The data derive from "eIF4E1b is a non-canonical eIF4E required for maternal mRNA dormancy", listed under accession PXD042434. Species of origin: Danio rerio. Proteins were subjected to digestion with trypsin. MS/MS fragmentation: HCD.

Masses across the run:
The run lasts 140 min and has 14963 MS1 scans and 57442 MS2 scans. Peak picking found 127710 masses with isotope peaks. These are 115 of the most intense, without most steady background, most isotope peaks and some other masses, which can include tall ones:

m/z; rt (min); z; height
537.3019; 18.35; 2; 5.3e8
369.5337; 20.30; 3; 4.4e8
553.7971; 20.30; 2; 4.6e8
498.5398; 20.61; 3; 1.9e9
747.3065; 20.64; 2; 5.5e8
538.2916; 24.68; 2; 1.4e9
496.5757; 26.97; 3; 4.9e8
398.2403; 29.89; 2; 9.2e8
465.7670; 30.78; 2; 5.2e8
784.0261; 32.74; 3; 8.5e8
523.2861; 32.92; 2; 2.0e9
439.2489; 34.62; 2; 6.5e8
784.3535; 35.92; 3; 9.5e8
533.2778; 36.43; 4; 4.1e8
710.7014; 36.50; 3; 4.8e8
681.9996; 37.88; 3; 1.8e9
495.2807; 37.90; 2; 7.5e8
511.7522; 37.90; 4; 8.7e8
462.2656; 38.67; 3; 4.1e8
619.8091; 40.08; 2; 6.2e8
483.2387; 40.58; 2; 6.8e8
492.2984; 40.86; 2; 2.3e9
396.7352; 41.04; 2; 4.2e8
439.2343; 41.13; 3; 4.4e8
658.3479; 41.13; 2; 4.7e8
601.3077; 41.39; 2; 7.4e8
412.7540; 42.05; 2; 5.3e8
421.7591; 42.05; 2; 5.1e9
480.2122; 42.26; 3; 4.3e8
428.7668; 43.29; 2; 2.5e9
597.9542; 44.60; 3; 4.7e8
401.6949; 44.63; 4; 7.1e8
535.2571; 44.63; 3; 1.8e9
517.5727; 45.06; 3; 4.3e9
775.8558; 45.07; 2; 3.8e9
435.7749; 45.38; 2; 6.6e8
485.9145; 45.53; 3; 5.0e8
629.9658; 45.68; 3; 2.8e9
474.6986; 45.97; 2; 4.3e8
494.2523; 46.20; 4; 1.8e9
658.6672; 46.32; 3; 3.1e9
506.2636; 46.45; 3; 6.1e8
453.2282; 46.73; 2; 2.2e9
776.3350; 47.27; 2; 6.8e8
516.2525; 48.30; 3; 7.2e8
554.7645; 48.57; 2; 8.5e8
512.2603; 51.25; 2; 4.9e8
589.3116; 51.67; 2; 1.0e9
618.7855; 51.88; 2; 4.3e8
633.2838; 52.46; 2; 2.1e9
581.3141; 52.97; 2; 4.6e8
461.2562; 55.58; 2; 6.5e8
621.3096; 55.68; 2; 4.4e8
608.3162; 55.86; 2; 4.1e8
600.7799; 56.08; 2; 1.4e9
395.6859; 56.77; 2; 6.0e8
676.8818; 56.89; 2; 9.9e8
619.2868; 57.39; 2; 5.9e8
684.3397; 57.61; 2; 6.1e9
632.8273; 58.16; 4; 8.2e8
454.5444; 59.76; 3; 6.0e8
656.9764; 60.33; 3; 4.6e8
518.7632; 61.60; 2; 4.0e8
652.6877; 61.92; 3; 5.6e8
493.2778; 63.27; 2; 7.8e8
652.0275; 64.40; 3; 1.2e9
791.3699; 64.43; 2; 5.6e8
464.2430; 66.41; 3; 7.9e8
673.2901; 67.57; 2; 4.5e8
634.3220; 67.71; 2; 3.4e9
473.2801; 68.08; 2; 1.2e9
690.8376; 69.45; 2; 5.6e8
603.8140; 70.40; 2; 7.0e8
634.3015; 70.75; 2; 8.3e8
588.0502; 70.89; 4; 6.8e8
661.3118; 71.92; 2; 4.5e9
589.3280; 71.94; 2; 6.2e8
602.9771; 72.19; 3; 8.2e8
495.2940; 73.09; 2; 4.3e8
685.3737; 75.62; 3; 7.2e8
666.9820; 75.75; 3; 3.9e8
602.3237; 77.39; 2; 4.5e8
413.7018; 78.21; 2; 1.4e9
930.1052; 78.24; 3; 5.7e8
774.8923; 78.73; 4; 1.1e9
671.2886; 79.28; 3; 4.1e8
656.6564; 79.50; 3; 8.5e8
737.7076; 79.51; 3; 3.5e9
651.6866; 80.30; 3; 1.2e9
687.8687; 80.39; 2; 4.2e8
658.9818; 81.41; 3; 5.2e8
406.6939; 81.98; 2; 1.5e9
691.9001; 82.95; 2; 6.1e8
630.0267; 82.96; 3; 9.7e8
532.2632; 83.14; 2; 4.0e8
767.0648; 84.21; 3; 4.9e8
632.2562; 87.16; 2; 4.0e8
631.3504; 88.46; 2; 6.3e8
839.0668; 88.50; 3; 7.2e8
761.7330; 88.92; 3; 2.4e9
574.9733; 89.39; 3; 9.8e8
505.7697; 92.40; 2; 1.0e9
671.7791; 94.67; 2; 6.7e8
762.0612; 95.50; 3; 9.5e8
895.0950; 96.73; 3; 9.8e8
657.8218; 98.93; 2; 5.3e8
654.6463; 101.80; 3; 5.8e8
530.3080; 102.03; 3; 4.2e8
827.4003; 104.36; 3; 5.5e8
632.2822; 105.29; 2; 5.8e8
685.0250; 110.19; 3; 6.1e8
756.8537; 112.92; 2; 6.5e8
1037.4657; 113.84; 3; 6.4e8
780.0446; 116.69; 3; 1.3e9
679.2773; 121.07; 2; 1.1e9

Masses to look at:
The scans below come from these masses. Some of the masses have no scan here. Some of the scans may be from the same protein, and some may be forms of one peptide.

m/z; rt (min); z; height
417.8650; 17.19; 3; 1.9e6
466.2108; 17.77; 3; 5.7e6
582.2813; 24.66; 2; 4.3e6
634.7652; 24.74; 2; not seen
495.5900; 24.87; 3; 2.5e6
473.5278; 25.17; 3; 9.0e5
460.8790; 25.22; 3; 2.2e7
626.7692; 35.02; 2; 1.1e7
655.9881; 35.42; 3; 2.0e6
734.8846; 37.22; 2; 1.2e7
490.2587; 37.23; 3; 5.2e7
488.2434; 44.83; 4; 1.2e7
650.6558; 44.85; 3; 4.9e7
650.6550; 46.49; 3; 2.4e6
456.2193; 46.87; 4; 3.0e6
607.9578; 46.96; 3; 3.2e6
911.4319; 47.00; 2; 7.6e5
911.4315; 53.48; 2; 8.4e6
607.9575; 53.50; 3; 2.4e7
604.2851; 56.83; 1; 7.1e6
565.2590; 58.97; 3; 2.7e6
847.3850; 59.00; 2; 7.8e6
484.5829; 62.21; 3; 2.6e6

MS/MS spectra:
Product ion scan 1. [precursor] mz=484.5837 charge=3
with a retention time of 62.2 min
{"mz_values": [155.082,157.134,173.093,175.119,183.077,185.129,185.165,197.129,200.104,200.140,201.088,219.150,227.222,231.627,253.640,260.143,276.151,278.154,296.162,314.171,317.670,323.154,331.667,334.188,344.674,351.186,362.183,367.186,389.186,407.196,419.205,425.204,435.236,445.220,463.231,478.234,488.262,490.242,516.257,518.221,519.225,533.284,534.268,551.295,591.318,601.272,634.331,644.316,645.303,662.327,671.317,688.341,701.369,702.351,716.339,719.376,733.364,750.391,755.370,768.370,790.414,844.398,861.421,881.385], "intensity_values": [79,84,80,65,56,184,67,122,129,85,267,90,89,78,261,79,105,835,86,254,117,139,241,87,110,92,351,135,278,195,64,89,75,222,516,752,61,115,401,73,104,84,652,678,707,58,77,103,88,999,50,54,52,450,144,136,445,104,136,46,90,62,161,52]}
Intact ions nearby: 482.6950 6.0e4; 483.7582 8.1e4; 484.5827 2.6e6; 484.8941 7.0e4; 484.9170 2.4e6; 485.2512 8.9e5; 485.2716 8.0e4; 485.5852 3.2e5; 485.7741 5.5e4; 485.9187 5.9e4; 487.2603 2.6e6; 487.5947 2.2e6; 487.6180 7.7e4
Ions assigned: internal TA-18 155.08, internal LA-28 157.13, internal TA 173.09, internal AE-18 183.08, internal LA 185.13, a2 197.13, internal AQ 200.10, internal AE 201.09, y2-18 260.14, y2 278.15, y5^2 296.16, internal LAE 314.17, b6-17^2 323.15, b6^2 331.67, a3 334.19, y6-18^2 351.19, b3 362.18, b7^2 367.19, y3-18 389.19, y3 407.20, a4 435.24, b4-18 445.22, b4 463.23, y4 478.23, b5-18 516.26, b5 534.27, y5 591.32, a6 634.33, b6-18 644.32, b6-17 645.30, b6 662.33, y6-18 701.37, y6-17 702.35, b7-17 716.34, y6 719.38, b7 733.36, y7 790.41, b8-17 844.40, b8 861.42
Possible identities:
1. [Gln->pyro-Glu]-QLHTAQAQLAEMK | confident

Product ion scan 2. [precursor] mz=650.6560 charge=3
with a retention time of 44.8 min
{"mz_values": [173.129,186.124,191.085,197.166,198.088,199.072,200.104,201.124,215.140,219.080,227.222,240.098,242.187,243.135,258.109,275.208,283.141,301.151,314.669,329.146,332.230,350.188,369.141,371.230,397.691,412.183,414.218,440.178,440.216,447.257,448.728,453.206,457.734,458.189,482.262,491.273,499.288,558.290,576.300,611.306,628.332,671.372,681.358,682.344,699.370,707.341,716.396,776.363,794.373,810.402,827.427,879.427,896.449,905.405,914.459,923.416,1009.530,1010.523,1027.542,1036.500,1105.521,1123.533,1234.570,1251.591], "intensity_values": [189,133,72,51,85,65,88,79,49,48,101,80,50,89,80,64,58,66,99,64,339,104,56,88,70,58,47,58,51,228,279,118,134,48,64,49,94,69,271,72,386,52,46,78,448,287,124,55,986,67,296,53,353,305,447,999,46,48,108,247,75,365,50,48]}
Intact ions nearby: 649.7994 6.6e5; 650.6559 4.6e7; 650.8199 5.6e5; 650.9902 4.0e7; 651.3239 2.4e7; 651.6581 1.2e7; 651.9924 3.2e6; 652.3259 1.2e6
Ions assigned: internal SL-28 173.13, internal GK 186.12, internal SM-28 191.09, internal AQ 200.10, internal SL 201.12, internal IE-28 215.14, internal SM 219.08, internal EQ-18 240.10, b2 242.19, internal IE 243.14, internal EQ 258.11, y2 275.21, internal DGK 301.15, b5^2 314.67, internal QEA 329.15, y3 332.23, b6^2 350.19, b3 371.23, y7^2 397.69, b7^2 414.22, y4 447.26, b8-18^2 448.73, y8-18^2 453.21, b8^2 457.73, internal EQEA 458.19, b4-17 482.26, b4 499.29, y5-18 558.29, y5 576.30, b5-17 611.31, b5 628.33, a6 671.37, b6-18 681.36, b6-17 682.34, b6 699.37, y6 707.34, y7-18 776.36, y7 794.37, b7-17 810.40, b7 827.43, b8-18 896.45, y8-18 905.41, b8 914.46, y8 923.42, b9-18 1009.53, b9-17 1010.52, b9 1027.54, y9 1036.50, y10-18 1105.52, y10 1123.53, y11-17 1234.57, y11 1251.59
Possible identities:
1. KIEQEAQSLESMEDGKK | confident

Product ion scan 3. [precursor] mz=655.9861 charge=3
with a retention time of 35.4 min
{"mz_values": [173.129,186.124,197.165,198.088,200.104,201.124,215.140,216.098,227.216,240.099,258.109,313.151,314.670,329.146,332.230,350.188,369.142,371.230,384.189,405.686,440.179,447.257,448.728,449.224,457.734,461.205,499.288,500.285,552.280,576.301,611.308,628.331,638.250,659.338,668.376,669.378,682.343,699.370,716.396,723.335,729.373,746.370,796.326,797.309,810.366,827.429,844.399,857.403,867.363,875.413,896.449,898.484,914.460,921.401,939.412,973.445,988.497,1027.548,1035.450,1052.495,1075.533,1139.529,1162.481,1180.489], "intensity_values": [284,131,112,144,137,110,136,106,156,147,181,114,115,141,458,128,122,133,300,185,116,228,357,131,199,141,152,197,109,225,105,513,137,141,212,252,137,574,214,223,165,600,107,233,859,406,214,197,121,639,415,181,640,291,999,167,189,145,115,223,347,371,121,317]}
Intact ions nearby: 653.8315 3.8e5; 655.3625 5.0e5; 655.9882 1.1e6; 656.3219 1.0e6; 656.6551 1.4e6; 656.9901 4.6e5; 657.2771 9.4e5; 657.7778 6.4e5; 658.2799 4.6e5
Against scan 2, this peptide measures about 15.99 Da heavier. Shared peaks include scan 2's b6^2, b7, b8, b8^2, b9, y3, y4 and y5. Shifted by that mass, divided by the ion's charge: scan 2's y6 to 723.34, y7 to 810.37, y7^2 to 405.69, y8 to 939.41, y9 to 1052.50.
Ions assigned: internal SL-28 173.13, internal GK 186.12, internal QS-18 198.09, internal AQ 200.10, internal SL 201.12, internal QS 216.10, internal EQ-18 240.10, internal EQ 258.11, b5^2 314.67, internal QEA 329.15, y3 332.23, b6^2 350.19, b3 371.23, y7^2 405.69, y4 447.26, b8-18^2 448.73, b8-17^2 449.22, b8^2 457.73, y8-18^2 461.21, b4 499.29, y5 576.30, b5-17 611.31, b5 628.33, y6-64 659.34, b6-17 682.34, b6 699.37, y6 723.34, y7-64 746.37, y7 810.37, b7 827.43, y8-64 875.41, b8-18 896.45, b8 914.46, y8-18 921.40, y8 939.41, y9-64 988.50, b9 1027.55, y9 1052.50, y10-64 1075.53, y10 1139.53
Possible identities:
1. KIEQEAQSLESM[Oxidation]EDGKK | confident

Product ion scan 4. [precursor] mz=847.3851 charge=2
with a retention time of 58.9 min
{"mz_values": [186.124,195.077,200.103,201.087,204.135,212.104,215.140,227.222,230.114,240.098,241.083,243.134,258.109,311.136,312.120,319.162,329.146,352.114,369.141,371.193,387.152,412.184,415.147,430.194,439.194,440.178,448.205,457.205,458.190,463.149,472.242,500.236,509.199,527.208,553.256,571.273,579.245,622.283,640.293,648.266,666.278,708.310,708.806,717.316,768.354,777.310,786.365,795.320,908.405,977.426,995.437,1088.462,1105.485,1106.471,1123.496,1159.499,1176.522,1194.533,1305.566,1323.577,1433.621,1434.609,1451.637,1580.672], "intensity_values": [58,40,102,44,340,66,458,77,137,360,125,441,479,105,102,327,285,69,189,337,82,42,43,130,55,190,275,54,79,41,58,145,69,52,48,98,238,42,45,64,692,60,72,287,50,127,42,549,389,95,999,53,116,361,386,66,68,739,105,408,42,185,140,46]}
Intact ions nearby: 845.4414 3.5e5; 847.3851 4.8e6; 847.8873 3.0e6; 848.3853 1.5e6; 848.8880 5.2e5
Ions assigned: y2-18 186.12, internal AQ 200.10, internal EA 201.09, y2 204.14, a2 215.14, internal EQ-28 230.11, internal EQ-18 240.10, b2 243.13, internal EQ 258.11, internal QEA-18 311.14, y3 319.16, internal QEA 329.15, internal EQE-18 369.14, b3 371.19, internal EQE 387.15, y4-18 430.19, y4 448.21, internal QEAQ 457.21, internal EQEA 458.19, internal SMED 463.15, a4 472.24, b4 500.24, b5 571.27, y5 579.25, y6-18 648.27, y6 666.28, y13-18^2 717.32, b7-18 768.35, y7-18 777.31, b7 786.37, y7 795.32, y8 908.41, y9-18 977.43, y9 995.44, y10-18 1105.49, y10-17 1106.47, y10 1123.50, y11-18 1176.52, y11 1194.53, y12-18 1305.57, y12 1323.58, y13-18 1433.62, y13-17 1434.61, y13 1451.64, y14 1580.67
Possible identities:
1. IEQEAQSLESMEDGK | confident

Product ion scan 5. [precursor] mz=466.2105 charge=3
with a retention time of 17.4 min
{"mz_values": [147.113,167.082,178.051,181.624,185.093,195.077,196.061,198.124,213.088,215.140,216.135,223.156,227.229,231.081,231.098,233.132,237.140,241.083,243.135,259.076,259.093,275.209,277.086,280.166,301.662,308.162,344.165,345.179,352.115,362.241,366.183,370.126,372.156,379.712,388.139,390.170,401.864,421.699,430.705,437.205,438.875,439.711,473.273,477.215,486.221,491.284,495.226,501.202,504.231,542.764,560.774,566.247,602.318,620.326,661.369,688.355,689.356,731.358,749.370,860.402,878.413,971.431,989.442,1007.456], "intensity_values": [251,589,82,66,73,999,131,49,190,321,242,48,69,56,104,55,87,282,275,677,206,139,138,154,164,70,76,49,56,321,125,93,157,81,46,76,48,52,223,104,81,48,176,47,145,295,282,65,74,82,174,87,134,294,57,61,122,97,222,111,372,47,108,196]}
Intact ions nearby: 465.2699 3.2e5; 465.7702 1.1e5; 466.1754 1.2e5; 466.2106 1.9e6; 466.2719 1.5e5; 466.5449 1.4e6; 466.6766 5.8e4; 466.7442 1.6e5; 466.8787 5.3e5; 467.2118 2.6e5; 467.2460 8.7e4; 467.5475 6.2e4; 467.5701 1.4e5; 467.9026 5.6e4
Ions assigned: y1 147.11, y3^2 181.62, internal SK-18 198.12, b2-64 213.09, internal LE-28 215.14, internal SK 216.14, internal EE-28 231.10, y4-18^2 237.14, internal EE-18 241.08, internal LE 243.14, b2-18 259.08, internal EE 259.09, y2 275.21, b2 277.09, y5-18^2 301.66, internal ESK 345.18, y3 362.24, y6-18^2 366.18, internal EEE-18 370.13, b3-18 372.16, internal EEE 388.14, b3 390.17, y7-18^2 430.71, y7^2 439.71, y4-18 473.27, y4 491.28, y8-18^2 495.23, b4-18 501.20, y8^2 504.23, y9^2 560.77, y5-18 602.32, y5 620.33, y6-18 731.36, y6 749.37, y7-18 860.40, y7 878.41, y8-18 989.44, y8 1007.46
Possible identities:
1. EM[Oxidation]LEEEEESKK | confident

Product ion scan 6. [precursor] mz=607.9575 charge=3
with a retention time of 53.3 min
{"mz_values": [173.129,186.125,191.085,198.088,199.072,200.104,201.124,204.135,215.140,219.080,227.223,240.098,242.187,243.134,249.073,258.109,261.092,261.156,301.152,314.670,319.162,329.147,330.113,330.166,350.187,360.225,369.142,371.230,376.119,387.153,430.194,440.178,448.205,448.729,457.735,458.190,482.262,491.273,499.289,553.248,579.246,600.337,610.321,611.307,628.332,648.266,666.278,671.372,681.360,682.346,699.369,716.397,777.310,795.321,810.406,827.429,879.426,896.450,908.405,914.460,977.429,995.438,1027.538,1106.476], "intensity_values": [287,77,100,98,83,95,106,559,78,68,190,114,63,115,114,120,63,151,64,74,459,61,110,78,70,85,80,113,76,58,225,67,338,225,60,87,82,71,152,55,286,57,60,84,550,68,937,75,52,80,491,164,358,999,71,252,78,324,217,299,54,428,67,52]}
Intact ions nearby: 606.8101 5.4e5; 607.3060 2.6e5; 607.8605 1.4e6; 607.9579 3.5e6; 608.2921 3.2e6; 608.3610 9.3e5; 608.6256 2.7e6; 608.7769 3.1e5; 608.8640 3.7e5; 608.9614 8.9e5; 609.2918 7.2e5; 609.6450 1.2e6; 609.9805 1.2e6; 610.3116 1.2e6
Compared with scan 4, this peptide measures about 128.10 Da heavier. Recurring here: scan 4's y2, y3, y4, y5, y6, y7, y8 and y9. Moved by the same mass: that scan's b2 to 371.23 (b3 here), b3 to 499.29 (b4 here), b4 to 628.33 (b5 here), b5 to 699.37 (b6 here), b7 to 914.46 (b8 here).
Ions assigned: internal SL-28 173.13, y2-18 186.13, internal SM-28 191.09, internal AQ 200.10, internal SL 201.12, y2 204.14, internal IE-28 215.14, internal SM 219.08, internal EQ-18 240.10, b2 242.19, internal IE 243.13, internal EQ 258.11, internal ME 261.09, y3-18 301.15, b5^2 314.67, y3 319.16, internal QEA 329.15, internal SLE 330.17, b6^2 350.19, internal EQE-18 369.14, b3 371.23, internal MED 376.12, internal EQE 387.15, y4-18 430.19, y4 448.21, b8-18^2 448.73, b8^2 457.74, internal EQEA 458.19, b4-17 482.26, b4 499.29, y10-18^2 553.25, y5 579.25, a5 600.34, b5-18 610.32, b5-17 611.31, b5 628.33, y6-18 648.27, y6 666.28, a6 671.37, b6-18 681.36, b6-17 682.35, b6 699.37, y7-18 777.31, y7 795.32, b7-17 810.41, b7 827.43, b8-18 896.45, y8 908.41, b8 914.46, y9-18 977.43, y9 995.44, b9 1027.54, y10-17 1106.48
Possible identities:
1. KIEQEAQSLESMEDGK | confident

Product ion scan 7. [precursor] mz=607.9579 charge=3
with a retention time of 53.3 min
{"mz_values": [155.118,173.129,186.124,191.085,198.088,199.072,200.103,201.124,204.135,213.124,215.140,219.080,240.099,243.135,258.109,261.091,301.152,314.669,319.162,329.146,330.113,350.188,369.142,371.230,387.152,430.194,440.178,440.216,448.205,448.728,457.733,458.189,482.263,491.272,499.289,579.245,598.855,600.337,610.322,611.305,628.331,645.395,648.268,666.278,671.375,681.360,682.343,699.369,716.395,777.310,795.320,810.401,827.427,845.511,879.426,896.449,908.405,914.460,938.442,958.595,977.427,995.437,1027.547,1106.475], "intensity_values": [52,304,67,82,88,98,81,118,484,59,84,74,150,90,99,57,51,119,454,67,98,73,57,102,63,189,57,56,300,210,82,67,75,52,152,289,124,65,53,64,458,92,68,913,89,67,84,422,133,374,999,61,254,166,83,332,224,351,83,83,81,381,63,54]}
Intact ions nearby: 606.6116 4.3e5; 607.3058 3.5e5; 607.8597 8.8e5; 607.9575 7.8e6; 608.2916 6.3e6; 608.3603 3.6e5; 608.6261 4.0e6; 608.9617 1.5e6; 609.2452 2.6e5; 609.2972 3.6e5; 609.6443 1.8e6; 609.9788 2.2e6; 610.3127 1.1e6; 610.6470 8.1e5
Same precursor as scan 6 and at about the same time. The peaks in common include scan 6's y2, y3, y4, y5, y6, y7, y8 and y9.
Ions assigned: internal SL-28 173.13, y2-18 186.12, internal SM-28 191.09, internal AQ 200.10, internal SL 201.12, y2 204.14, internal IE-28 215.14, internal SM 219.08, internal EQ-18 240.10, internal IE 243.14, internal EQ 258.11, internal ME 261.09, y3-18 301.15, b5^2 314.67, y3 319.16, internal QEA 329.15, b6^2 350.19, internal EQE-18 369.14, b3 371.23, internal EQE 387.15, y4-18 430.19, y4 448.21, b8-18^2 448.73, b8^2 457.73, internal EQEA 458.19, b4-17 482.26, b4 499.29, y5 579.25, a5 600.34, b5-18 610.32, b5-17 611.31, b5 628.33, y6-18 648.27, y6 666.28, a6 671.38, b6-18 681.36, b6-17 682.34, b6 699.37, y7-18 777.31, y7 795.32, b7-17 810.40, b7 827.43, b8-18 896.45, y8 908.41, b8 914.46, y9-18 977.43, y9 995.44, b9 1027.55, y10-17 1106.48
Possible identities:
1. KIEQEAQSLESMEDGK | confident

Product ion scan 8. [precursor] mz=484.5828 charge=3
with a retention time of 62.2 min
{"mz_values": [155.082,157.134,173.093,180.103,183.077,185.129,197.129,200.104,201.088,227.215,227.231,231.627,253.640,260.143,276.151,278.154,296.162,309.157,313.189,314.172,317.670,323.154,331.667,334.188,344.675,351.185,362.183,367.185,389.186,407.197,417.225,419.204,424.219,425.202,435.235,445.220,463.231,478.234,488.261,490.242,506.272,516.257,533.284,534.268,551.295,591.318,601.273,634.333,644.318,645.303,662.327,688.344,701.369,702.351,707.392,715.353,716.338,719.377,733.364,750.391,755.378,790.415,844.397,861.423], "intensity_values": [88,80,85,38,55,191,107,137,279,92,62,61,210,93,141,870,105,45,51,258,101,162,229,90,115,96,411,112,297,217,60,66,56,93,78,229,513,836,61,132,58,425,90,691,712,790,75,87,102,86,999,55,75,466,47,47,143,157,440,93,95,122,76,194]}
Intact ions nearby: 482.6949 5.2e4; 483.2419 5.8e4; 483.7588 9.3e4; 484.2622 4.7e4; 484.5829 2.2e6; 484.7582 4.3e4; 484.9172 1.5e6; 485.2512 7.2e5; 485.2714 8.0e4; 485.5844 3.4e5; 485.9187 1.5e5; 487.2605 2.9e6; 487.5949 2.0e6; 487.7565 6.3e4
Same precursor as scan 1 and at about the same time. Shared peaks include scan 1's b8, y2, y3, y4, y5, y5^2, y6 and y7.
Ions assigned: internal TA-18 155.08, internal LA-28 157.13, internal TA 173.09, internal AE-18 183.08, internal LA 185.13, a2 197.13, internal AQ 200.10, internal AE 201.09, y2-18 260.14, y2 278.15, y5^2 296.16, internal AQL 313.19, internal LAE 314.17, b6-17^2 323.15, b6^2 331.67, a3 334.19, y6-18^2 351.19, b3 362.18, b7^2 367.19, y3-18 389.19, y3 407.20, a4 435.24, b4-18 445.22, b4 463.23, y4 478.23, a5 506.27, b5-18 516.26, b5 534.27, y5 591.32, a6 634.33, b6-18 644.32, b6-17 645.30, b6 662.33, y6-18 701.37, y6-17 702.35, b7-18 715.35, b7-17 716.34, y6 719.38, b7 733.36, y7 790.42, b8-17 844.40, b8 861.42
Possible identities:
1. [Gln->pyro-Glu]-QLHTAQAQLAEMK | confident

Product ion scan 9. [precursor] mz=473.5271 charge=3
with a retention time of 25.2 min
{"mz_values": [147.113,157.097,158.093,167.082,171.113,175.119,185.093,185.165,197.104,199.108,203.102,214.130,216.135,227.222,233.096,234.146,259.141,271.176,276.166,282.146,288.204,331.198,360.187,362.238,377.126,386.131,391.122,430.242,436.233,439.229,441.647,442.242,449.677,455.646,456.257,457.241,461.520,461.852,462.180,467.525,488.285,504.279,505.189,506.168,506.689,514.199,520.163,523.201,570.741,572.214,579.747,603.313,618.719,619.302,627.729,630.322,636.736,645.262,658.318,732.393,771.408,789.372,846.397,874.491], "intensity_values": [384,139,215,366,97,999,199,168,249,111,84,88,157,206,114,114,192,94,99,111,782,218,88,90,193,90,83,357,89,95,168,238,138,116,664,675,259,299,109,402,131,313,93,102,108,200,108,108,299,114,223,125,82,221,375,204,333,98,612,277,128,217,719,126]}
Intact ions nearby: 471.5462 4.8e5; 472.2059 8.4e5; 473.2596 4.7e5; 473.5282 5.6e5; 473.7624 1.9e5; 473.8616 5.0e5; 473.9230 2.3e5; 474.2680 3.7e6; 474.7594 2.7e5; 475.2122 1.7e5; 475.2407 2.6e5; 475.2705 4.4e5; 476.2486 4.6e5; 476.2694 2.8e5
Ions assigned: y1 147.11, a2 233.10, y3 362.24, y7-18^2 449.68, p-18^3 467.53, y8-18^2 514.20, y8^2 523.20, y9-18^2 570.74, y9^2 579.75, b10-18^2 627.73, b10^2 636.74, y10^2 645.26
Possible identities:
1. EMLEEEEESKK with a calcium ion in place of two protons (+37.947 Da) (unlocalised) | probable

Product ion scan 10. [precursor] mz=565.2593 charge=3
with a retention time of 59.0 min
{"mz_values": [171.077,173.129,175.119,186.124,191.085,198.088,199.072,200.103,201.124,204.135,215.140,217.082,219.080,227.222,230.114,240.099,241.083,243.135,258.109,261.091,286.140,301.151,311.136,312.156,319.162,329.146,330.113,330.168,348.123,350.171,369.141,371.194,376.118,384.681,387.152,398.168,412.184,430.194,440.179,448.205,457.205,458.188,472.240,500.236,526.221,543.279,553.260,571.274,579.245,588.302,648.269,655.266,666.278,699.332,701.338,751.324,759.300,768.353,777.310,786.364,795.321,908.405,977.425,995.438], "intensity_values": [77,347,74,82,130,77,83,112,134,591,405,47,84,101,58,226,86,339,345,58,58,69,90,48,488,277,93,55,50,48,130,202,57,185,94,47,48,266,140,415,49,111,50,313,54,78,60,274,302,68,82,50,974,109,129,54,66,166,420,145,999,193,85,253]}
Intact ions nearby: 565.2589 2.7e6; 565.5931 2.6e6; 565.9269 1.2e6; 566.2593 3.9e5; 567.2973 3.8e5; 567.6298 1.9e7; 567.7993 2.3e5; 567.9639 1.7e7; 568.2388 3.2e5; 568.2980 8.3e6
The same neutral mass as scan 4, at another charge and at about the same time. The peaks in common include that scan's y2, y3, y4, y5, y6, y7, y8 and y9.
Ions assigned: internal SL-28 173.13, y2-18 186.12, internal SM-28 191.09, internal ES-18 199.07, internal AQ 200.10, internal SL 201.12, y2 204.14, a2 215.14, internal ES 217.08, internal SM 219.08, internal EQ-28 230.11, internal EQ-18 240.10, b2 243.14, internal EQ 258.11, internal ME 261.09, y3-18 301.15, internal QEA-18 311.14, internal SLE-18 312.16, y3 319.16, internal QEA 329.15, internal ESM-18 330.11, internal SLE 330.17, internal ESM 348.12, internal EQE-18 369.14, b3 371.19, internal MED 376.12, internal EQE 387.15, y7^2 398.17, y4-18 430.19, y4 448.21, internal QEAQ 457.21, internal EQEA 458.19, a4 472.24, b4 500.24, a5 543.28, b5-18 553.26, b5 571.27, y5 579.25, y6-18 648.27, y6 666.28, b6 699.33, b7-18 768.35, y7-18 777.31, b7 786.36, y7 795.32, y8 908.41, y9-18 977.43, y9 995.44
Possible identities:
1. IEQEAQSLESMEDGK | confident

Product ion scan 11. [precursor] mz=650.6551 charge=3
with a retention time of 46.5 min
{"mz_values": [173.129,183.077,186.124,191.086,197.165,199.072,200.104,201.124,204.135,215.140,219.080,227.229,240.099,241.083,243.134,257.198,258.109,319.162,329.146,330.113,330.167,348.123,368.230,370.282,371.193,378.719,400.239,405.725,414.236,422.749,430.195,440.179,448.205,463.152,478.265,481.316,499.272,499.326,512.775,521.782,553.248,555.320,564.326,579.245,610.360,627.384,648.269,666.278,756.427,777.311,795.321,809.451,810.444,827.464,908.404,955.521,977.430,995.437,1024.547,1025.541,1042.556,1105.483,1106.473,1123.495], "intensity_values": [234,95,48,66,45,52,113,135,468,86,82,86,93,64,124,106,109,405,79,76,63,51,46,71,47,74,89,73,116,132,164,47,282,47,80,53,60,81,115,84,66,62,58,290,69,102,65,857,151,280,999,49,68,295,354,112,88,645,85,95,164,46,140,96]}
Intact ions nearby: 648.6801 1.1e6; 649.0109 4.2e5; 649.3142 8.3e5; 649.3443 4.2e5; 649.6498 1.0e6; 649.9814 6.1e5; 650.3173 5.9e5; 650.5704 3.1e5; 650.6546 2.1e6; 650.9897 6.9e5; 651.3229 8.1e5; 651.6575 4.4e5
Compared with scan 7, this peptide measures about 128.09 Da heavier. Recurring here: scan 7's y2, y3, y4, y5, y6, y7, y8 and y9. Moved by the same mass, divided by the ion's charge: scan 7's b3 to 499.33 (b4 here), b4 to 627.38 (b5 here), b5 to 756.43 (b6 here), b5^2 to 378.72 (b6^2 here), b6 to 827.46 (b7 here).
Ions assigned: internal SL-28 173.13, y2-18 186.12, internal SM-28 191.09, internal AQ 200.10, internal SL 201.12, y2 204.14, internal IE-28 215.14, internal SM 219.08, internal EQ-18 240.10, internal IE 243.13, b2 257.20, internal EQ 258.11, y3 319.16, internal QEA 329.15, internal ESM-18 330.11, internal SLE 330.17, internal ESM 348.12, b3 370.28, internal IEQ 371.19, b6^2 378.72, b7-17^2 405.73, b7^2 414.24, y4-18 430.20, y4 448.21, internal SMED 463.15, b8^2 478.27, b4-18 481.32, b4 499.33, b9-18^2 512.78, b9^2 521.78, y10-18^2 553.25, y5 579.25, b5-17 610.36, b5 627.38, y6-18 648.27, y6 666.28, b6 756.43, y7-18 777.31, y7 795.32, b7-18 809.45, b7-17 810.44, b7 827.46, y8 908.40, b8 955.52, y9-18 977.43, y9 995.44, b9-18 1024.55, b9 1042.56, y10-18 1105.48, y10-17 1106.47, y10 1123.50
Possible identities:
1. KKIEQEAQSLESMEDGK | confident

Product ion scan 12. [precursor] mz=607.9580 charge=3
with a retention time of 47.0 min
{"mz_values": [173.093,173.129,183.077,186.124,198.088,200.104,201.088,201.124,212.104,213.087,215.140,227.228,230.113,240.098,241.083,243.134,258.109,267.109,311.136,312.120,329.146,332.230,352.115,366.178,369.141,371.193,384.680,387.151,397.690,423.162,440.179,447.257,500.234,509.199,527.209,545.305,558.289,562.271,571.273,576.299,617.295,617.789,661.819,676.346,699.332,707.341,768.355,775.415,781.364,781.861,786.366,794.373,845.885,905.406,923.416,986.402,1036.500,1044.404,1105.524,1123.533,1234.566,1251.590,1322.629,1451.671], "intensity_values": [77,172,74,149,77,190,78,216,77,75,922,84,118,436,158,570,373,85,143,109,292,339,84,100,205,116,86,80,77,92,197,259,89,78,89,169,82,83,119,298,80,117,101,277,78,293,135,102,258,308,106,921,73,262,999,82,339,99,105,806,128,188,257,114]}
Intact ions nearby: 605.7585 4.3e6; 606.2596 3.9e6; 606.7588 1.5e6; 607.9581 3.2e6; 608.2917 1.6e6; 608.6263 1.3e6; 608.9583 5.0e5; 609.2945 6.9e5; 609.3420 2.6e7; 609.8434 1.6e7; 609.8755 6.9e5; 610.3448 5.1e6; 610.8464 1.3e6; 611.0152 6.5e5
Compared with scan 2, this peptide measures about 128.09 Da lighter. Recurring here: that scan's y5, y6, y7, y7^2, y8, y9, y10 and y11. Shifted by that mass: scan 2's b3 to 243.13 (b2 here), b4 to 371.19 (b3 here), b5 to 500.23 (b4 here), b6 to 571.27 (b5 here), b7 to 699.33 (b6 here).
Ions assigned: internal EA-28 173.09, internal SL-28 173.13, internal EA-18 183.08, internal GK 186.12, internal AQ 200.10, internal EA 201.09, internal SL 201.12, a2 215.14, internal EQ-28 230.11, internal EQ-18 240.10, b2 243.13, internal EQ 258.11, internal QEA-18 311.14, internal QEA 329.15, y3 332.23, internal EQE-18 369.14, b3 371.19, internal EQE 387.15, y7^2 397.69, y4 447.26, b4 500.23, y5-18 558.29, y10^2 562.27, b5 571.27, y5 576.30, y11-18^2 617.30, y11-17^2 617.79, y12^2 661.82, b6 699.33, y6 707.34, b7-18 768.36, y14-18^2 781.36, y14-17^2 781.86, b7 786.37, y7 794.37, y15-18^2 845.89, y8-18 905.41, y8 923.42, y9 1036.50, y10-18 1105.52, y10 1123.53, y11-17 1234.57, y11 1251.59, y12 1322.63, y13 1451.67
Possible identities:
1. IEQEAQSLESMEDGKK | confident

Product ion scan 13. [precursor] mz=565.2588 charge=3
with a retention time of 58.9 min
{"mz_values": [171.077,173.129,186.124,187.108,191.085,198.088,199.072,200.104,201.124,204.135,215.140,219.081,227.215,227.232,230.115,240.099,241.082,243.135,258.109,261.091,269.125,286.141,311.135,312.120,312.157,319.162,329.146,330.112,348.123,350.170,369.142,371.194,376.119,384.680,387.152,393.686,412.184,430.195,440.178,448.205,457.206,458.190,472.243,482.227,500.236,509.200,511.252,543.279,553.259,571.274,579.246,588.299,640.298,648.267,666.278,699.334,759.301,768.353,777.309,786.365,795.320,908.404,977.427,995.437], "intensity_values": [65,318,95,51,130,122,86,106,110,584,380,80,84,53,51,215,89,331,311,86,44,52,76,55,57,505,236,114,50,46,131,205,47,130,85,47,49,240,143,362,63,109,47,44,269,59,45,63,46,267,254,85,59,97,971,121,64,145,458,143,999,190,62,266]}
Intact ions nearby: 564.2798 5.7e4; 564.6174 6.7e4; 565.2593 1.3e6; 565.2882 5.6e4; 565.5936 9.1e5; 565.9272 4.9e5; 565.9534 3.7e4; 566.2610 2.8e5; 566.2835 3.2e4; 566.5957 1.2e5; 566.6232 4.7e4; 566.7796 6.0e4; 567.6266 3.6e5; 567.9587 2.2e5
The same neutral mass as scan 4, at another charge and at about the same time. Shared peaks include scan 4's y2, y3, y4, y5, y6, y7, y8 and y9.
Ions assigned: internal SL-28 173.13, y2-18 186.12, y2-17 187.11, internal SM-28 191.09, internal AQ 200.10, internal SL 201.12, y2 204.14, a2 215.14, internal SM 219.08, internal EQ-28 230.12, internal EQ-18 240.10, b2 243.14, internal EQ 258.11, internal ME 261.09, internal QEA-18 311.14, y3 319.16, internal QEA 329.15, internal ESM-18 330.11, internal ESM 348.12, internal EQE-18 369.14, b3 371.19, internal MED 376.12, internal EQE 387.15, y4-18 430.20, y4 448.21, internal QEAQ 457.21, internal EQEA 458.19, a4 472.24, b4-18 482.23, b4 500.24, a5 543.28, b5-18 553.26, b5 571.27, y5 579.25, y6-18 648.27, y6 666.28, b6 699.33, b7-18 768.35, y7-18 777.31, b7 786.37, y7 795.32, y8 908.40, y9-18 977.43, y9 995.44
Possible identities:
1. IEQEAQSLESMEDGK | confident

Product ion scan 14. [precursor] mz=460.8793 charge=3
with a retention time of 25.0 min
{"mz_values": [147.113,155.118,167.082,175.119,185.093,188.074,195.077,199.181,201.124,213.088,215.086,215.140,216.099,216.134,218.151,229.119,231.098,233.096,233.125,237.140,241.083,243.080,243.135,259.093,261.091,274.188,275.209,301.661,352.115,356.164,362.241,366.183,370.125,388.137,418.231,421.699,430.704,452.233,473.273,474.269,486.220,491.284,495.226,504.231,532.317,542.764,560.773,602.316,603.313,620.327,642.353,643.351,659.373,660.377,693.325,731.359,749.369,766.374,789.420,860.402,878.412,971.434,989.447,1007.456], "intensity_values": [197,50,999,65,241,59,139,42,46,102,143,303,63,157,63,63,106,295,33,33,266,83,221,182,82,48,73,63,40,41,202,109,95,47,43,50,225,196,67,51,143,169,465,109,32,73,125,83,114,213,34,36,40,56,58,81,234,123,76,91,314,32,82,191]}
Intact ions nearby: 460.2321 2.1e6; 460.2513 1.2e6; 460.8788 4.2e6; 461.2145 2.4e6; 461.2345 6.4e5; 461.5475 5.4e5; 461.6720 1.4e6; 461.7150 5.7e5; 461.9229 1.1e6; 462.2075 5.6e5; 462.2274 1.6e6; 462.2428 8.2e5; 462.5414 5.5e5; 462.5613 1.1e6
Against scan 5, the neutral mass is about 15.99 Da lighter. Recurring here: that scan's y3, y4, y5, y6, y7, y8, y8^2 and y9^2. Shifted by that mass: that scan's b2 to 261.09.
Ions assigned: y1 147.11, internal LE-28 215.14, internal SK 216.13, internal EE-28 231.10, a2 233.10, y4-18^2 237.14, internal EE-18 241.08, b2-18 243.08, internal LE 243.14, internal EE 259.09, b2 261.09, y2 275.21, y5-18^2 301.66, b3-18 356.16, y3 362.24, y6-18^2 366.18, internal EEE-18 370.13, internal EEE 388.14, y7-18^2 430.70, y4-18 473.27, y4 491.28, y8-18^2 495.23, y8^2 504.23, y9^2 560.77, y5-18 602.32, y5 620.33, y6-18 731.36, y6 749.37, y7-18 860.40, y7 878.41, y8-18 989.45, y8 1007.46
Possible identities:
1. EMLEEEEESKK | confident

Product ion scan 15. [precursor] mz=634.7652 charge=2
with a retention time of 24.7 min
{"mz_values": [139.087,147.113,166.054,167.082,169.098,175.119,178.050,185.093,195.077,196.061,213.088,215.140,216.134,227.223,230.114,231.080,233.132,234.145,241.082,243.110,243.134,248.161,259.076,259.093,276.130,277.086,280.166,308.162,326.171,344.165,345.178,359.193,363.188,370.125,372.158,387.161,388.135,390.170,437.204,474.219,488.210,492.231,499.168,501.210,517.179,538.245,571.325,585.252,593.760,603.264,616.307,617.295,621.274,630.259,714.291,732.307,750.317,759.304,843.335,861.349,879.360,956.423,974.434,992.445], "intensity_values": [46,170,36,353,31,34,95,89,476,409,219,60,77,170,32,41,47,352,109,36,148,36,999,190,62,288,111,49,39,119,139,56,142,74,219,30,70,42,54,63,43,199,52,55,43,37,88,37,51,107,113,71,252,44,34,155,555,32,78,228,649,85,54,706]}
Compared with scan 5, this peptide measures about 128.09 Da lighter. Shared peaks include scan 5's b2, b3 and y1. Moved by the same mass: scan 5's y3 to 234.15 (y2 here), y4 to 363.19 (y3 here), y5 to 492.23 (y4 here), y6 to 621.27 (y5 here), y7 to 750.32 (y6 here).
Ions assigned: y1 147.11, b2-64 213.09, internal LE-28 215.14, y2-18 216.13, y2 234.15, internal EE-18 241.08, internal LE 243.13, b2-18 259.08, internal EE 259.09, b2 277.09, b3-64 326.17, y3-18 345.18, y3 363.19, internal EEE-18 370.13, b3-18 372.16, internal EEE 388.14, b3 390.17, y4-18 474.22, y8-17^2 488.21, y4 492.23, internal EEEE 517.18, y5-18 603.26, y5 621.27, y6-18 732.31, y6 750.32, y7-18 861.35, y7 879.36, y8-18 974.43, y8 992.45
Possible identities:
1. EM[Oxidation]LEEEEESK | confident

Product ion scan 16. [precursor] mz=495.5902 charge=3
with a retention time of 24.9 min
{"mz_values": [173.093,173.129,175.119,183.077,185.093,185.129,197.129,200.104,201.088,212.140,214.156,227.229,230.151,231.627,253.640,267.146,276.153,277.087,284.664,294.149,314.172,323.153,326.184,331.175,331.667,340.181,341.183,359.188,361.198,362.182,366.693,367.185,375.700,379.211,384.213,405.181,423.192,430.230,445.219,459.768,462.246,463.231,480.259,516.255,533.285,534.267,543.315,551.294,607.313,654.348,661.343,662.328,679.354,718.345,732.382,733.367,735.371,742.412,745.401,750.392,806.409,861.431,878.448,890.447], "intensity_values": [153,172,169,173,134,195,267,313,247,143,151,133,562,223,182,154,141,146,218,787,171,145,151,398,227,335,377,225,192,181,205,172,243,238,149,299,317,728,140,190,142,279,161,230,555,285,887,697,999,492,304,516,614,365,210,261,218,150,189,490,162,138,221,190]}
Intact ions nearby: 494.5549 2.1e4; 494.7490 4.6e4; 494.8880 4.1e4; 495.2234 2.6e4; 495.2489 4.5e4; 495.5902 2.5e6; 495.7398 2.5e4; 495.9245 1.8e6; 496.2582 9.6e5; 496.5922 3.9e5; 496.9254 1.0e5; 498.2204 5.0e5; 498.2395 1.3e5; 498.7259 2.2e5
Ions assigned: internal TA 173.09, internal AE-18 183.08, internal LA 185.13, internal AQ 200.10, internal AE 201.09, a2 214.16, y2-64 230.15, b4-18^2 231.63, b5-18^2 267.15, b5^2 276.15, internal EM[Oxidation] 277.09, y2 294.15, internal LAE 314.17, b6-18^2 331.18, b6-17^2 331.67, b6^2 340.18, y6-18^2 359.19, b3-18 361.20, b3-17 362.18, b7-18^2 366.69, b7-17^2 367.19, b7^2 375.70, b3 379.21, y3-18 405.18, y3 423.19, y4-64 430.23, b4-18 462.25, b4-17 463.23, b4 480.26, b5-18 533.29, b5-17 534.27, y5-64 543.32, b5 551.29, y5 607.31, b6-18 661.34, b6-17 662.33, b6 679.35, y6-17 718.35, b7-18 732.38, b7-17 733.37, y6 735.37, y7-64 742.41, b7 750.39, y7 806.41, b8-17 861.43, b8 878.45
Possible identities:
1. QLHTAQAQLAEM[Oxidation]K | confident

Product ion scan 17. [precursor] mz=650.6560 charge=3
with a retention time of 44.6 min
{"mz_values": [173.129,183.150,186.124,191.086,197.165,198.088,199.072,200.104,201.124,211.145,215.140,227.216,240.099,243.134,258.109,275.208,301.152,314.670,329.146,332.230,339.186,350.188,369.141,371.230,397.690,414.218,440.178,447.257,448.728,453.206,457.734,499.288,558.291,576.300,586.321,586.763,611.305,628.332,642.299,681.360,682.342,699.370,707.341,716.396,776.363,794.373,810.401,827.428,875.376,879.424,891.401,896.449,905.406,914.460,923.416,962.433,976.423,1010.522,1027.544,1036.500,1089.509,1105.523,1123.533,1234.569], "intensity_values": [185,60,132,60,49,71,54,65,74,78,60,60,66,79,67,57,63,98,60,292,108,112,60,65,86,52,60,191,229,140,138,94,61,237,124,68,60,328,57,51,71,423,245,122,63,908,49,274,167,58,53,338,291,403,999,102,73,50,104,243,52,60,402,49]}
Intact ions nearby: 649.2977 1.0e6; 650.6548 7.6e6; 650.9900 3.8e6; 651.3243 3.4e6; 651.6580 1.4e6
Same precursor as scan 2 and at about the same time. The peaks in common include scan 2's y4, y5, y6, y7, y7^2, y8, y9 and y10.
Ions assigned: internal SL-28 173.13, internal GK 186.12, internal AQ 200.10, internal SL 201.12, internal IE-28 215.14, internal EQ-18 240.10, internal IE 243.13, internal EQ 258.11, y2 275.21, internal DGK 301.15, b5^2 314.67, internal QEA 329.15, y3 332.23, b6^2 350.19, b3 371.23, y7^2 397.69, b7^2 414.22, y4 447.26, b8-18^2 448.73, y8-18^2 453.21, b8^2 457.73, b4 499.29, y5-18 558.29, y5 576.30, b5-17 611.31, b5 628.33, b6-18 681.36, b6-17 682.34, b6 699.37, y6 707.34, y7-18 776.36, y7 794.37, b7-17 810.40, b7 827.43, b8-18 896.45, y8-18 905.41, b8 914.46, y8 923.42, b9-17 1010.52, b9 1027.54, y9 1036.50, y10-18 1105.52, y10 1123.53, y11-17 1234.57
Possible identities:
1. KIEQEAQSLESMEDGKK | confident

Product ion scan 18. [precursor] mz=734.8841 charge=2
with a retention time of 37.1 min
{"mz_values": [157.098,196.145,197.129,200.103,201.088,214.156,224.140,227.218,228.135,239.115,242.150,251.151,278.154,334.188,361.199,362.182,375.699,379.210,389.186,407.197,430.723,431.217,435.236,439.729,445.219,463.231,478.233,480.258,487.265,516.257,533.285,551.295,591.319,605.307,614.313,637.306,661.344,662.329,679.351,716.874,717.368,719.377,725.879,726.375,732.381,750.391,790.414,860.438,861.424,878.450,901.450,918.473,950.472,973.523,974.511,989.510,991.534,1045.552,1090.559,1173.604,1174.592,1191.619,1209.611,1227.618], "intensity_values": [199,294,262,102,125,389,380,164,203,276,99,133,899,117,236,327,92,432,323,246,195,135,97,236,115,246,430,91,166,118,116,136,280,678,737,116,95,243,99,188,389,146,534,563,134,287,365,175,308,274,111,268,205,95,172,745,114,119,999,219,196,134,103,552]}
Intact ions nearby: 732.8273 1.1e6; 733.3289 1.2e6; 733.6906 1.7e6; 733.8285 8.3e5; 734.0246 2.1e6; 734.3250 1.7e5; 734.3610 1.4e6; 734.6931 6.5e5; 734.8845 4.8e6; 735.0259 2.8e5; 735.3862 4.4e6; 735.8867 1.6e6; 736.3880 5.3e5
Relative to scan 16, this peptide measures about 16.00 Da lighter. The peaks in common include that scan's b3, b4, b5, b6, b7, b7^2 and b8. Shifted by that mass: scan 16's y2 to 278.15, y3 to 407.20, y5 to 591.32, y6 to 719.38, y7 to 790.41.
Ions assigned: internal AQ 200.10, internal AE 201.09, a2 214.16, b2-18 224.14, internal HT 239.12, b2 242.15, internal LH 251.15, y2 278.15, b3-18 361.20, b3-17 362.18, b7^2 375.70, b3 379.21, y3-18 389.19, y3 407.20, b8-18^2 430.72, b8-17^2 431.22, b8^2 439.73, b4-17 463.23, y4 478.23, b4 480.26, b9-18^2 487.27, b5-18 533.29, b5 551.30, y5 591.32, y11-18^2 605.31, y11^2 614.31, b6-18 661.34, b6-17 662.33, b6 679.35, y6 719.38, p-18^2 725.88, p-17^2 726.38, b7-18 732.38, b7 750.39, y7 790.41, b8-18 860.44, b8-17 861.42, b8 878.45, y8-17 901.45, y8 918.47, b9-18 973.52, b9-17 974.51, y9 989.51, b9 991.53, b10-17 1045.55, y10 1090.56, b11-18 1173.60, b11-17 1174.59, b11 1191.62, y11-18 1209.61, y11 1227.62
Possible identities:
1. QLHTAQAQLAEMK | confident

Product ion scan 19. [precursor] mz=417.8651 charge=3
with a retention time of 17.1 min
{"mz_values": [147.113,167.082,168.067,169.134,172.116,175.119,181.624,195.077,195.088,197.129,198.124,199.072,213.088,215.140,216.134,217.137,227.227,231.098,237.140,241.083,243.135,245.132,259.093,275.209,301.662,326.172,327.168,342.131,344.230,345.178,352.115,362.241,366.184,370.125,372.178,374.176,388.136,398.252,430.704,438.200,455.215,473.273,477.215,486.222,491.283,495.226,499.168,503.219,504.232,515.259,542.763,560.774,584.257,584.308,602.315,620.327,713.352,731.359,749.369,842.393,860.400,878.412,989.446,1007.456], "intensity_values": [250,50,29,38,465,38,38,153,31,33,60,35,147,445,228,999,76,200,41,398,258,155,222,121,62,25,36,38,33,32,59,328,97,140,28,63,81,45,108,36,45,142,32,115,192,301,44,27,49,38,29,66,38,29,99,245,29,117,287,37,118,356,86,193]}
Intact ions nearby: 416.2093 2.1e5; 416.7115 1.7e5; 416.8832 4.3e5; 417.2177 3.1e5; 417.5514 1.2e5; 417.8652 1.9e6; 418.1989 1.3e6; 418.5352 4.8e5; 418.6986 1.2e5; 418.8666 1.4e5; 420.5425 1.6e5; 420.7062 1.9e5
Against scan 14, this peptide measures about 129.04 Da lighter. Shared peaks include scan 14's y3, y4, y5, y6, y7, y8, y8^2 and y9^2.
Ions assigned: y1 147.11, y3^2 181.62, internal SK-18 198.12, internal LE-28 215.14, internal SK 216.13, a2 217.14, internal EE-28 231.10, y4-18^2 237.14, internal EE-18 241.08, internal LE 243.14, b2 245.13, internal EE 259.09, y2 275.21, y5-18^2 301.66, internal ESK-18 327.17, y3-18 344.23, internal ESK 345.18, y3 362.24, y6-18^2 366.18, internal EEE-18 370.13, internal LEE 372.18, b3 374.18, internal EEE 388.14, y7-18^2 430.70, y4-18 473.27, y4 491.28, y8-18^2 495.23, b4 503.22, y8^2 504.23, y9^2 560.77, y5-18 602.32, y5 620.33, y6-18 731.36, y6 749.37, y7-18 860.40, y7 878.41, y8-18 989.45, y8 1007.46
Possible identities:
1. MLEEEEESKK | confident

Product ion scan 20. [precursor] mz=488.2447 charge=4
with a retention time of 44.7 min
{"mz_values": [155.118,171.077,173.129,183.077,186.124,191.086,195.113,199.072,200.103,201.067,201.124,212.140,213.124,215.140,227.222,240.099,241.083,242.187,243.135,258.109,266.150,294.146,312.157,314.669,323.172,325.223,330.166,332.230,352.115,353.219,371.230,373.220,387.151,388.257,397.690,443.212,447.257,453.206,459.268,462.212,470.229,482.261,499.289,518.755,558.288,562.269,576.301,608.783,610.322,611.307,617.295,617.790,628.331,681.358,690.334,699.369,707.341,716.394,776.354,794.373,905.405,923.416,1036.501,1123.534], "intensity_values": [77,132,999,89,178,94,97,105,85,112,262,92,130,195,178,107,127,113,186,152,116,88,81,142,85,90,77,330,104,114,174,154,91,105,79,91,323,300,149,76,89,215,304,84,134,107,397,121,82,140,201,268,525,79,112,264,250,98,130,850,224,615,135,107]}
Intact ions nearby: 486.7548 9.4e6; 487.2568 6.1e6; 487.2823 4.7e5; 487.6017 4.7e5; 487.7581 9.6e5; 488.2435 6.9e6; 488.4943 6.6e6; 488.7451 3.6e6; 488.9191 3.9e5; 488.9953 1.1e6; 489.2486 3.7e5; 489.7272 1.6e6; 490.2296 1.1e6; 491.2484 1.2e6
Same neutral mass as scan 2, at another charge and at about the same time. Recurring here: scan 2's y4, y5, y6, y7, y7^2, y8, y9 and y10.
Ions assigned: internal SL-28 173.13, internal GK 186.12, internal AQ 200.10, internal SL 201.12, internal IE-28 215.14, internal EQ-18 240.10, b2 242.19, internal IE 243.14, internal EQ 258.11, internal SLE-18 312.16, b5^2 314.67, internal SLE 330.17, y3 332.23, b3-18 353.22, b3 371.23, internal EQE 387.15, y7^2 397.69, y4 447.26, y8-18^2 453.21, y8^2 462.21, b4-17 482.26, b4 499.29, y9^2 518.76, y5-18 558.29, y10^2 562.27, y5 576.30, b5-18 610.32, b5-17 611.31, y11-18^2 617.30, y11-17^2 617.79, b5 628.33, b6-18 681.36, b6 699.37, y6 707.34, y7 794.37, y8-18 905.41, y8 923.42, y9 1036.50, y10 1123.53
Possible identities:
1. KIEQEAQSLESMEDGKK | confident

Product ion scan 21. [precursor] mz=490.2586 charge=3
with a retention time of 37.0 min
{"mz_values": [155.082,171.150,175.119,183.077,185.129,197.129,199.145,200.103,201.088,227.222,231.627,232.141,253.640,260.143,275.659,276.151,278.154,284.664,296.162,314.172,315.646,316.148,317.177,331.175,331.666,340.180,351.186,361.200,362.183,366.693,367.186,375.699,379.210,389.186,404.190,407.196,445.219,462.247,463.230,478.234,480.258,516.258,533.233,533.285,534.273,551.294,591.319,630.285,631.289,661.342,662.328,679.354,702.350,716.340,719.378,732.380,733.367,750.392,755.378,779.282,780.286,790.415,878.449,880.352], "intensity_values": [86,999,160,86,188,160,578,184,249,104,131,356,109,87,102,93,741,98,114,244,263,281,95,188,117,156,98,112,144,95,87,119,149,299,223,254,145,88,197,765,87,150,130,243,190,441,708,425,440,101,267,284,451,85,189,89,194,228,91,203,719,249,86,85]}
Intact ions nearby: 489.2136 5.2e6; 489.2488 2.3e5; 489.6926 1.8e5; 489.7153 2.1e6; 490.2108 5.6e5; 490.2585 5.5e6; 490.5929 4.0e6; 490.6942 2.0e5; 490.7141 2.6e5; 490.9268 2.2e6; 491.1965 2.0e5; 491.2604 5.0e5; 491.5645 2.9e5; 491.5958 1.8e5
Same neutral mass as scan 18, in a different charge state and at about the same time. The peaks in common include scan 18's b7^2, b8, y2, y3, y4, y5, y6 and y7.
Ions assigned: internal AE-18 183.08, internal LA 185.13, internal AQ 200.10, internal AE 201.09, b4-18^2 231.63, y2-18 260.14, b5^2 276.15, y2 278.15, y5^2 296.16, internal LAE 314.17, b6-18^2 331.18, b6-17^2 331.67, b6^2 340.18, y6-18^2 351.19, b3-18 361.20, b3-17 362.18, b7-18^2 366.69, b7-17^2 367.19, b7^2 375.70, b3 379.21, y3-18 389.19, y3 407.20, b4-18 462.25, b4-17 463.23, y4 478.23, b4 480.26, b5-18 533.29, b5-17 534.27, b5 551.29, y5 591.32, b6-18 661.34, b6-17 662.33, b6 679.35, y6-17 702.35, y6 719.38, b7-18 732.38, b7-17 733.37, b7 750.39, y7 790.42, b8 878.45
Possible identities:
1. QLHTAQAQLAEMK | confident

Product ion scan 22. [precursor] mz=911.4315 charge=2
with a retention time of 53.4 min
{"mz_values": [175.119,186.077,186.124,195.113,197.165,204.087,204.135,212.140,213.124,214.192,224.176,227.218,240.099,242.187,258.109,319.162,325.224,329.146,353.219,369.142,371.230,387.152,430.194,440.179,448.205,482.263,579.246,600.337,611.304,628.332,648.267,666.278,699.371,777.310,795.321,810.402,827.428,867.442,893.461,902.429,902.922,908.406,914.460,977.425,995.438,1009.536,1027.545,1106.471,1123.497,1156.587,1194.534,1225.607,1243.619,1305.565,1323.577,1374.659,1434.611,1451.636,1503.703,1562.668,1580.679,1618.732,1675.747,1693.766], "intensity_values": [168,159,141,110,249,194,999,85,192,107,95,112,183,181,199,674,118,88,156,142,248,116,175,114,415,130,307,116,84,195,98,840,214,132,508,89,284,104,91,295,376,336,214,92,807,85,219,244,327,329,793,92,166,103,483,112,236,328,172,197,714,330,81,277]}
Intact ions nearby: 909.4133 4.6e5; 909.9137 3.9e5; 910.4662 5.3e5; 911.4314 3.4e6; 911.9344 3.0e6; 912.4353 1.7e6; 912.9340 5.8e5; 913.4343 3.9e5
Same neutral mass as scan 6, at another charge and at about the same time. Shared peaks include scan 6's y2, y3, y4, y5, y6, y7, y8 and y9.
Ions assigned: y2-18 186.12, y2 204.14, a2 214.19, b2-18 224.18, internal EQ-18 240.10, b2 242.19, internal EQ 258.11, y3 319.16, internal QEA 329.15, b3-18 353.22, internal EQE-18 369.14, b3 371.23, internal EQE 387.15, y4-18 430.19, y4 448.21, b4-17 482.26, y5 579.25, a5 600.34, b5-17 611.30, b5 628.33, y6-18 648.27, y6 666.28, b6 699.37, y7-18 777.31, y7 795.32, b7-17 810.40, b7 827.43, p-18^2 902.43, p-17^2 902.92, y8 908.41, b8 914.46, y9-18 977.43, y9 995.44, b9-18 1009.54, b9 1027.55, y10-17 1106.47, y10 1123.50, b10 1156.59, y11 1194.53, b11-18 1225.61, b11 1243.62, y12-18 1305.57, y12 1323.58, b12 1374.66, y13-17 1434.61, y13 1451.64, b13 1503.70, y14-18 1562.67, y14 1580.68, b14 1618.73, b15 1675.75, y15 1693.77
Possible identities:
1. KIEQEAQSLESMEDGK | confident

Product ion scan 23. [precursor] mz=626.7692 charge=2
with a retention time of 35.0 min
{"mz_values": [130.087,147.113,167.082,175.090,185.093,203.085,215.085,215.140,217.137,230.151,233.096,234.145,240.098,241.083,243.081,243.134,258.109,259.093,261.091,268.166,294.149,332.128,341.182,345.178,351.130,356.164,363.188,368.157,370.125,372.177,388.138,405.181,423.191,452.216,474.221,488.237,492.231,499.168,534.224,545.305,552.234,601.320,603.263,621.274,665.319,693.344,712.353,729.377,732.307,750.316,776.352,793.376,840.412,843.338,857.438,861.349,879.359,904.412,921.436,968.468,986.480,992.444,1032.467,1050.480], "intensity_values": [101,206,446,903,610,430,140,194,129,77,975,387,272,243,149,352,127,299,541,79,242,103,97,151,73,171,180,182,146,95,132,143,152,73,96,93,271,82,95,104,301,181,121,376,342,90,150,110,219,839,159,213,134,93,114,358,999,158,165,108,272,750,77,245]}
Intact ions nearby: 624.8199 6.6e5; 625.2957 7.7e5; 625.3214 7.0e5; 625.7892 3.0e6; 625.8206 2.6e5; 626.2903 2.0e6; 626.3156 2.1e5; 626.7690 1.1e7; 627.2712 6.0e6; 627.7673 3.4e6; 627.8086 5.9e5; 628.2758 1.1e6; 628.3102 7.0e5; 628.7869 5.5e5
Against scan 15, the neutral mass is about 15.99 Da lighter. Shared peaks include that scan's y1, y2, y3, y4, y5, y6, y7 and y8. Moved by the same mass: that scan's b2 to 261.09.
Ions assigned: y1-17 130.09, y1 147.11, internal LE-28 215.14, a2 233.10, y2 234.15, internal EE-18 241.08, b2-18 243.08, internal LE 243.13, internal EE 259.09, b2 261.09, y3-18 345.18, b3-18 356.16, y3 363.19, internal EEE-18 370.13, internal LEE 372.18, internal EEE 388.14, y4-18 474.22, y4 492.23, y5-18 603.26, y5 621.27, y6-18 732.31, y6 750.32, y7-18 861.35, y7 879.36, y8 992.44
Possible identities:
1. EMLEEEEESK | confident
Probable second peptide in the scan: AMEQQLEEM[Oxidation]K (2+), giving b2 203.09, y2 294.15, b3 332.13, y3 423.19, y4 552.23, y5 665.32, y6 793.38, y7 921.44, y8 1050.48

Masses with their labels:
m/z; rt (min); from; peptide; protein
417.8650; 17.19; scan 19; MLEEEEESKK; myh9a
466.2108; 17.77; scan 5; EM[Oxidation]LEEEEESKK; myh9a
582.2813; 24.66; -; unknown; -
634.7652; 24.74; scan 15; EM[Oxidation]LEEEEESK; myh9a
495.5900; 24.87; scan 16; QLHTAQAQLAEM[Oxidation]K; myh9a
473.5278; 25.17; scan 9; EMLEEEEESKK + a calcium ion in place of two protons (+37.947 Da) (site open); myh9a
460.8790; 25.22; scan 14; EMLEEEEESKK; myh9a
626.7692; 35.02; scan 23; EMLEEEEESK; myh9a
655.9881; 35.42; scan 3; KIEQEAQSLESM[Oxidation]EDGKK; myh9a
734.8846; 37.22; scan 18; QLHTAQAQLAEMK; myh9a
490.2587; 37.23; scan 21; QLHTAQAQLAEMK; myh9a
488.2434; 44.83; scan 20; KIEQEAQSLESMEDGKK; myh9a
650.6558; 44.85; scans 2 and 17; KIEQEAQSLESMEDGKK; myh9a
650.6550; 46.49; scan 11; KKIEQEAQSLESMEDGK; myh9a
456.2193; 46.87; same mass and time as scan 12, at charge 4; IEQEAQSLESMEDGKK; myh9a
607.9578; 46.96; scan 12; IEQEAQSLESMEDGKK; myh9a
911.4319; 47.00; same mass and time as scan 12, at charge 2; IEQEAQSLESMEDGKK; myh9a
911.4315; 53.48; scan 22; KIEQEAQSLESMEDGK; myh9a
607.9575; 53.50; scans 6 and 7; KIEQEAQSLESMEDGK; myh9a
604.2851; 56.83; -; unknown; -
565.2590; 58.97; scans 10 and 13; IEQEAQSLESMEDGK; myh9a
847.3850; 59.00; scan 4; IEQEAQSLESMEDGK; myh9a
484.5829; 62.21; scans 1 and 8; [Gln->pyro-Glu]-QLHTAQAQLAEMK; myh9a

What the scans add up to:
- Scans 1, 2, 3, 4, 5, 6, 7, 8, 9, 10, 11, 12, 13, 14, 15, 16, 17, 18, 19, 20, 21, 22 and 23: 9 peptides of Myosin-9a isoform X1 (myh9a, A0A8M2BD16). These scans cover residues 1347-1357 and 1362-1392 of its 1961 residues.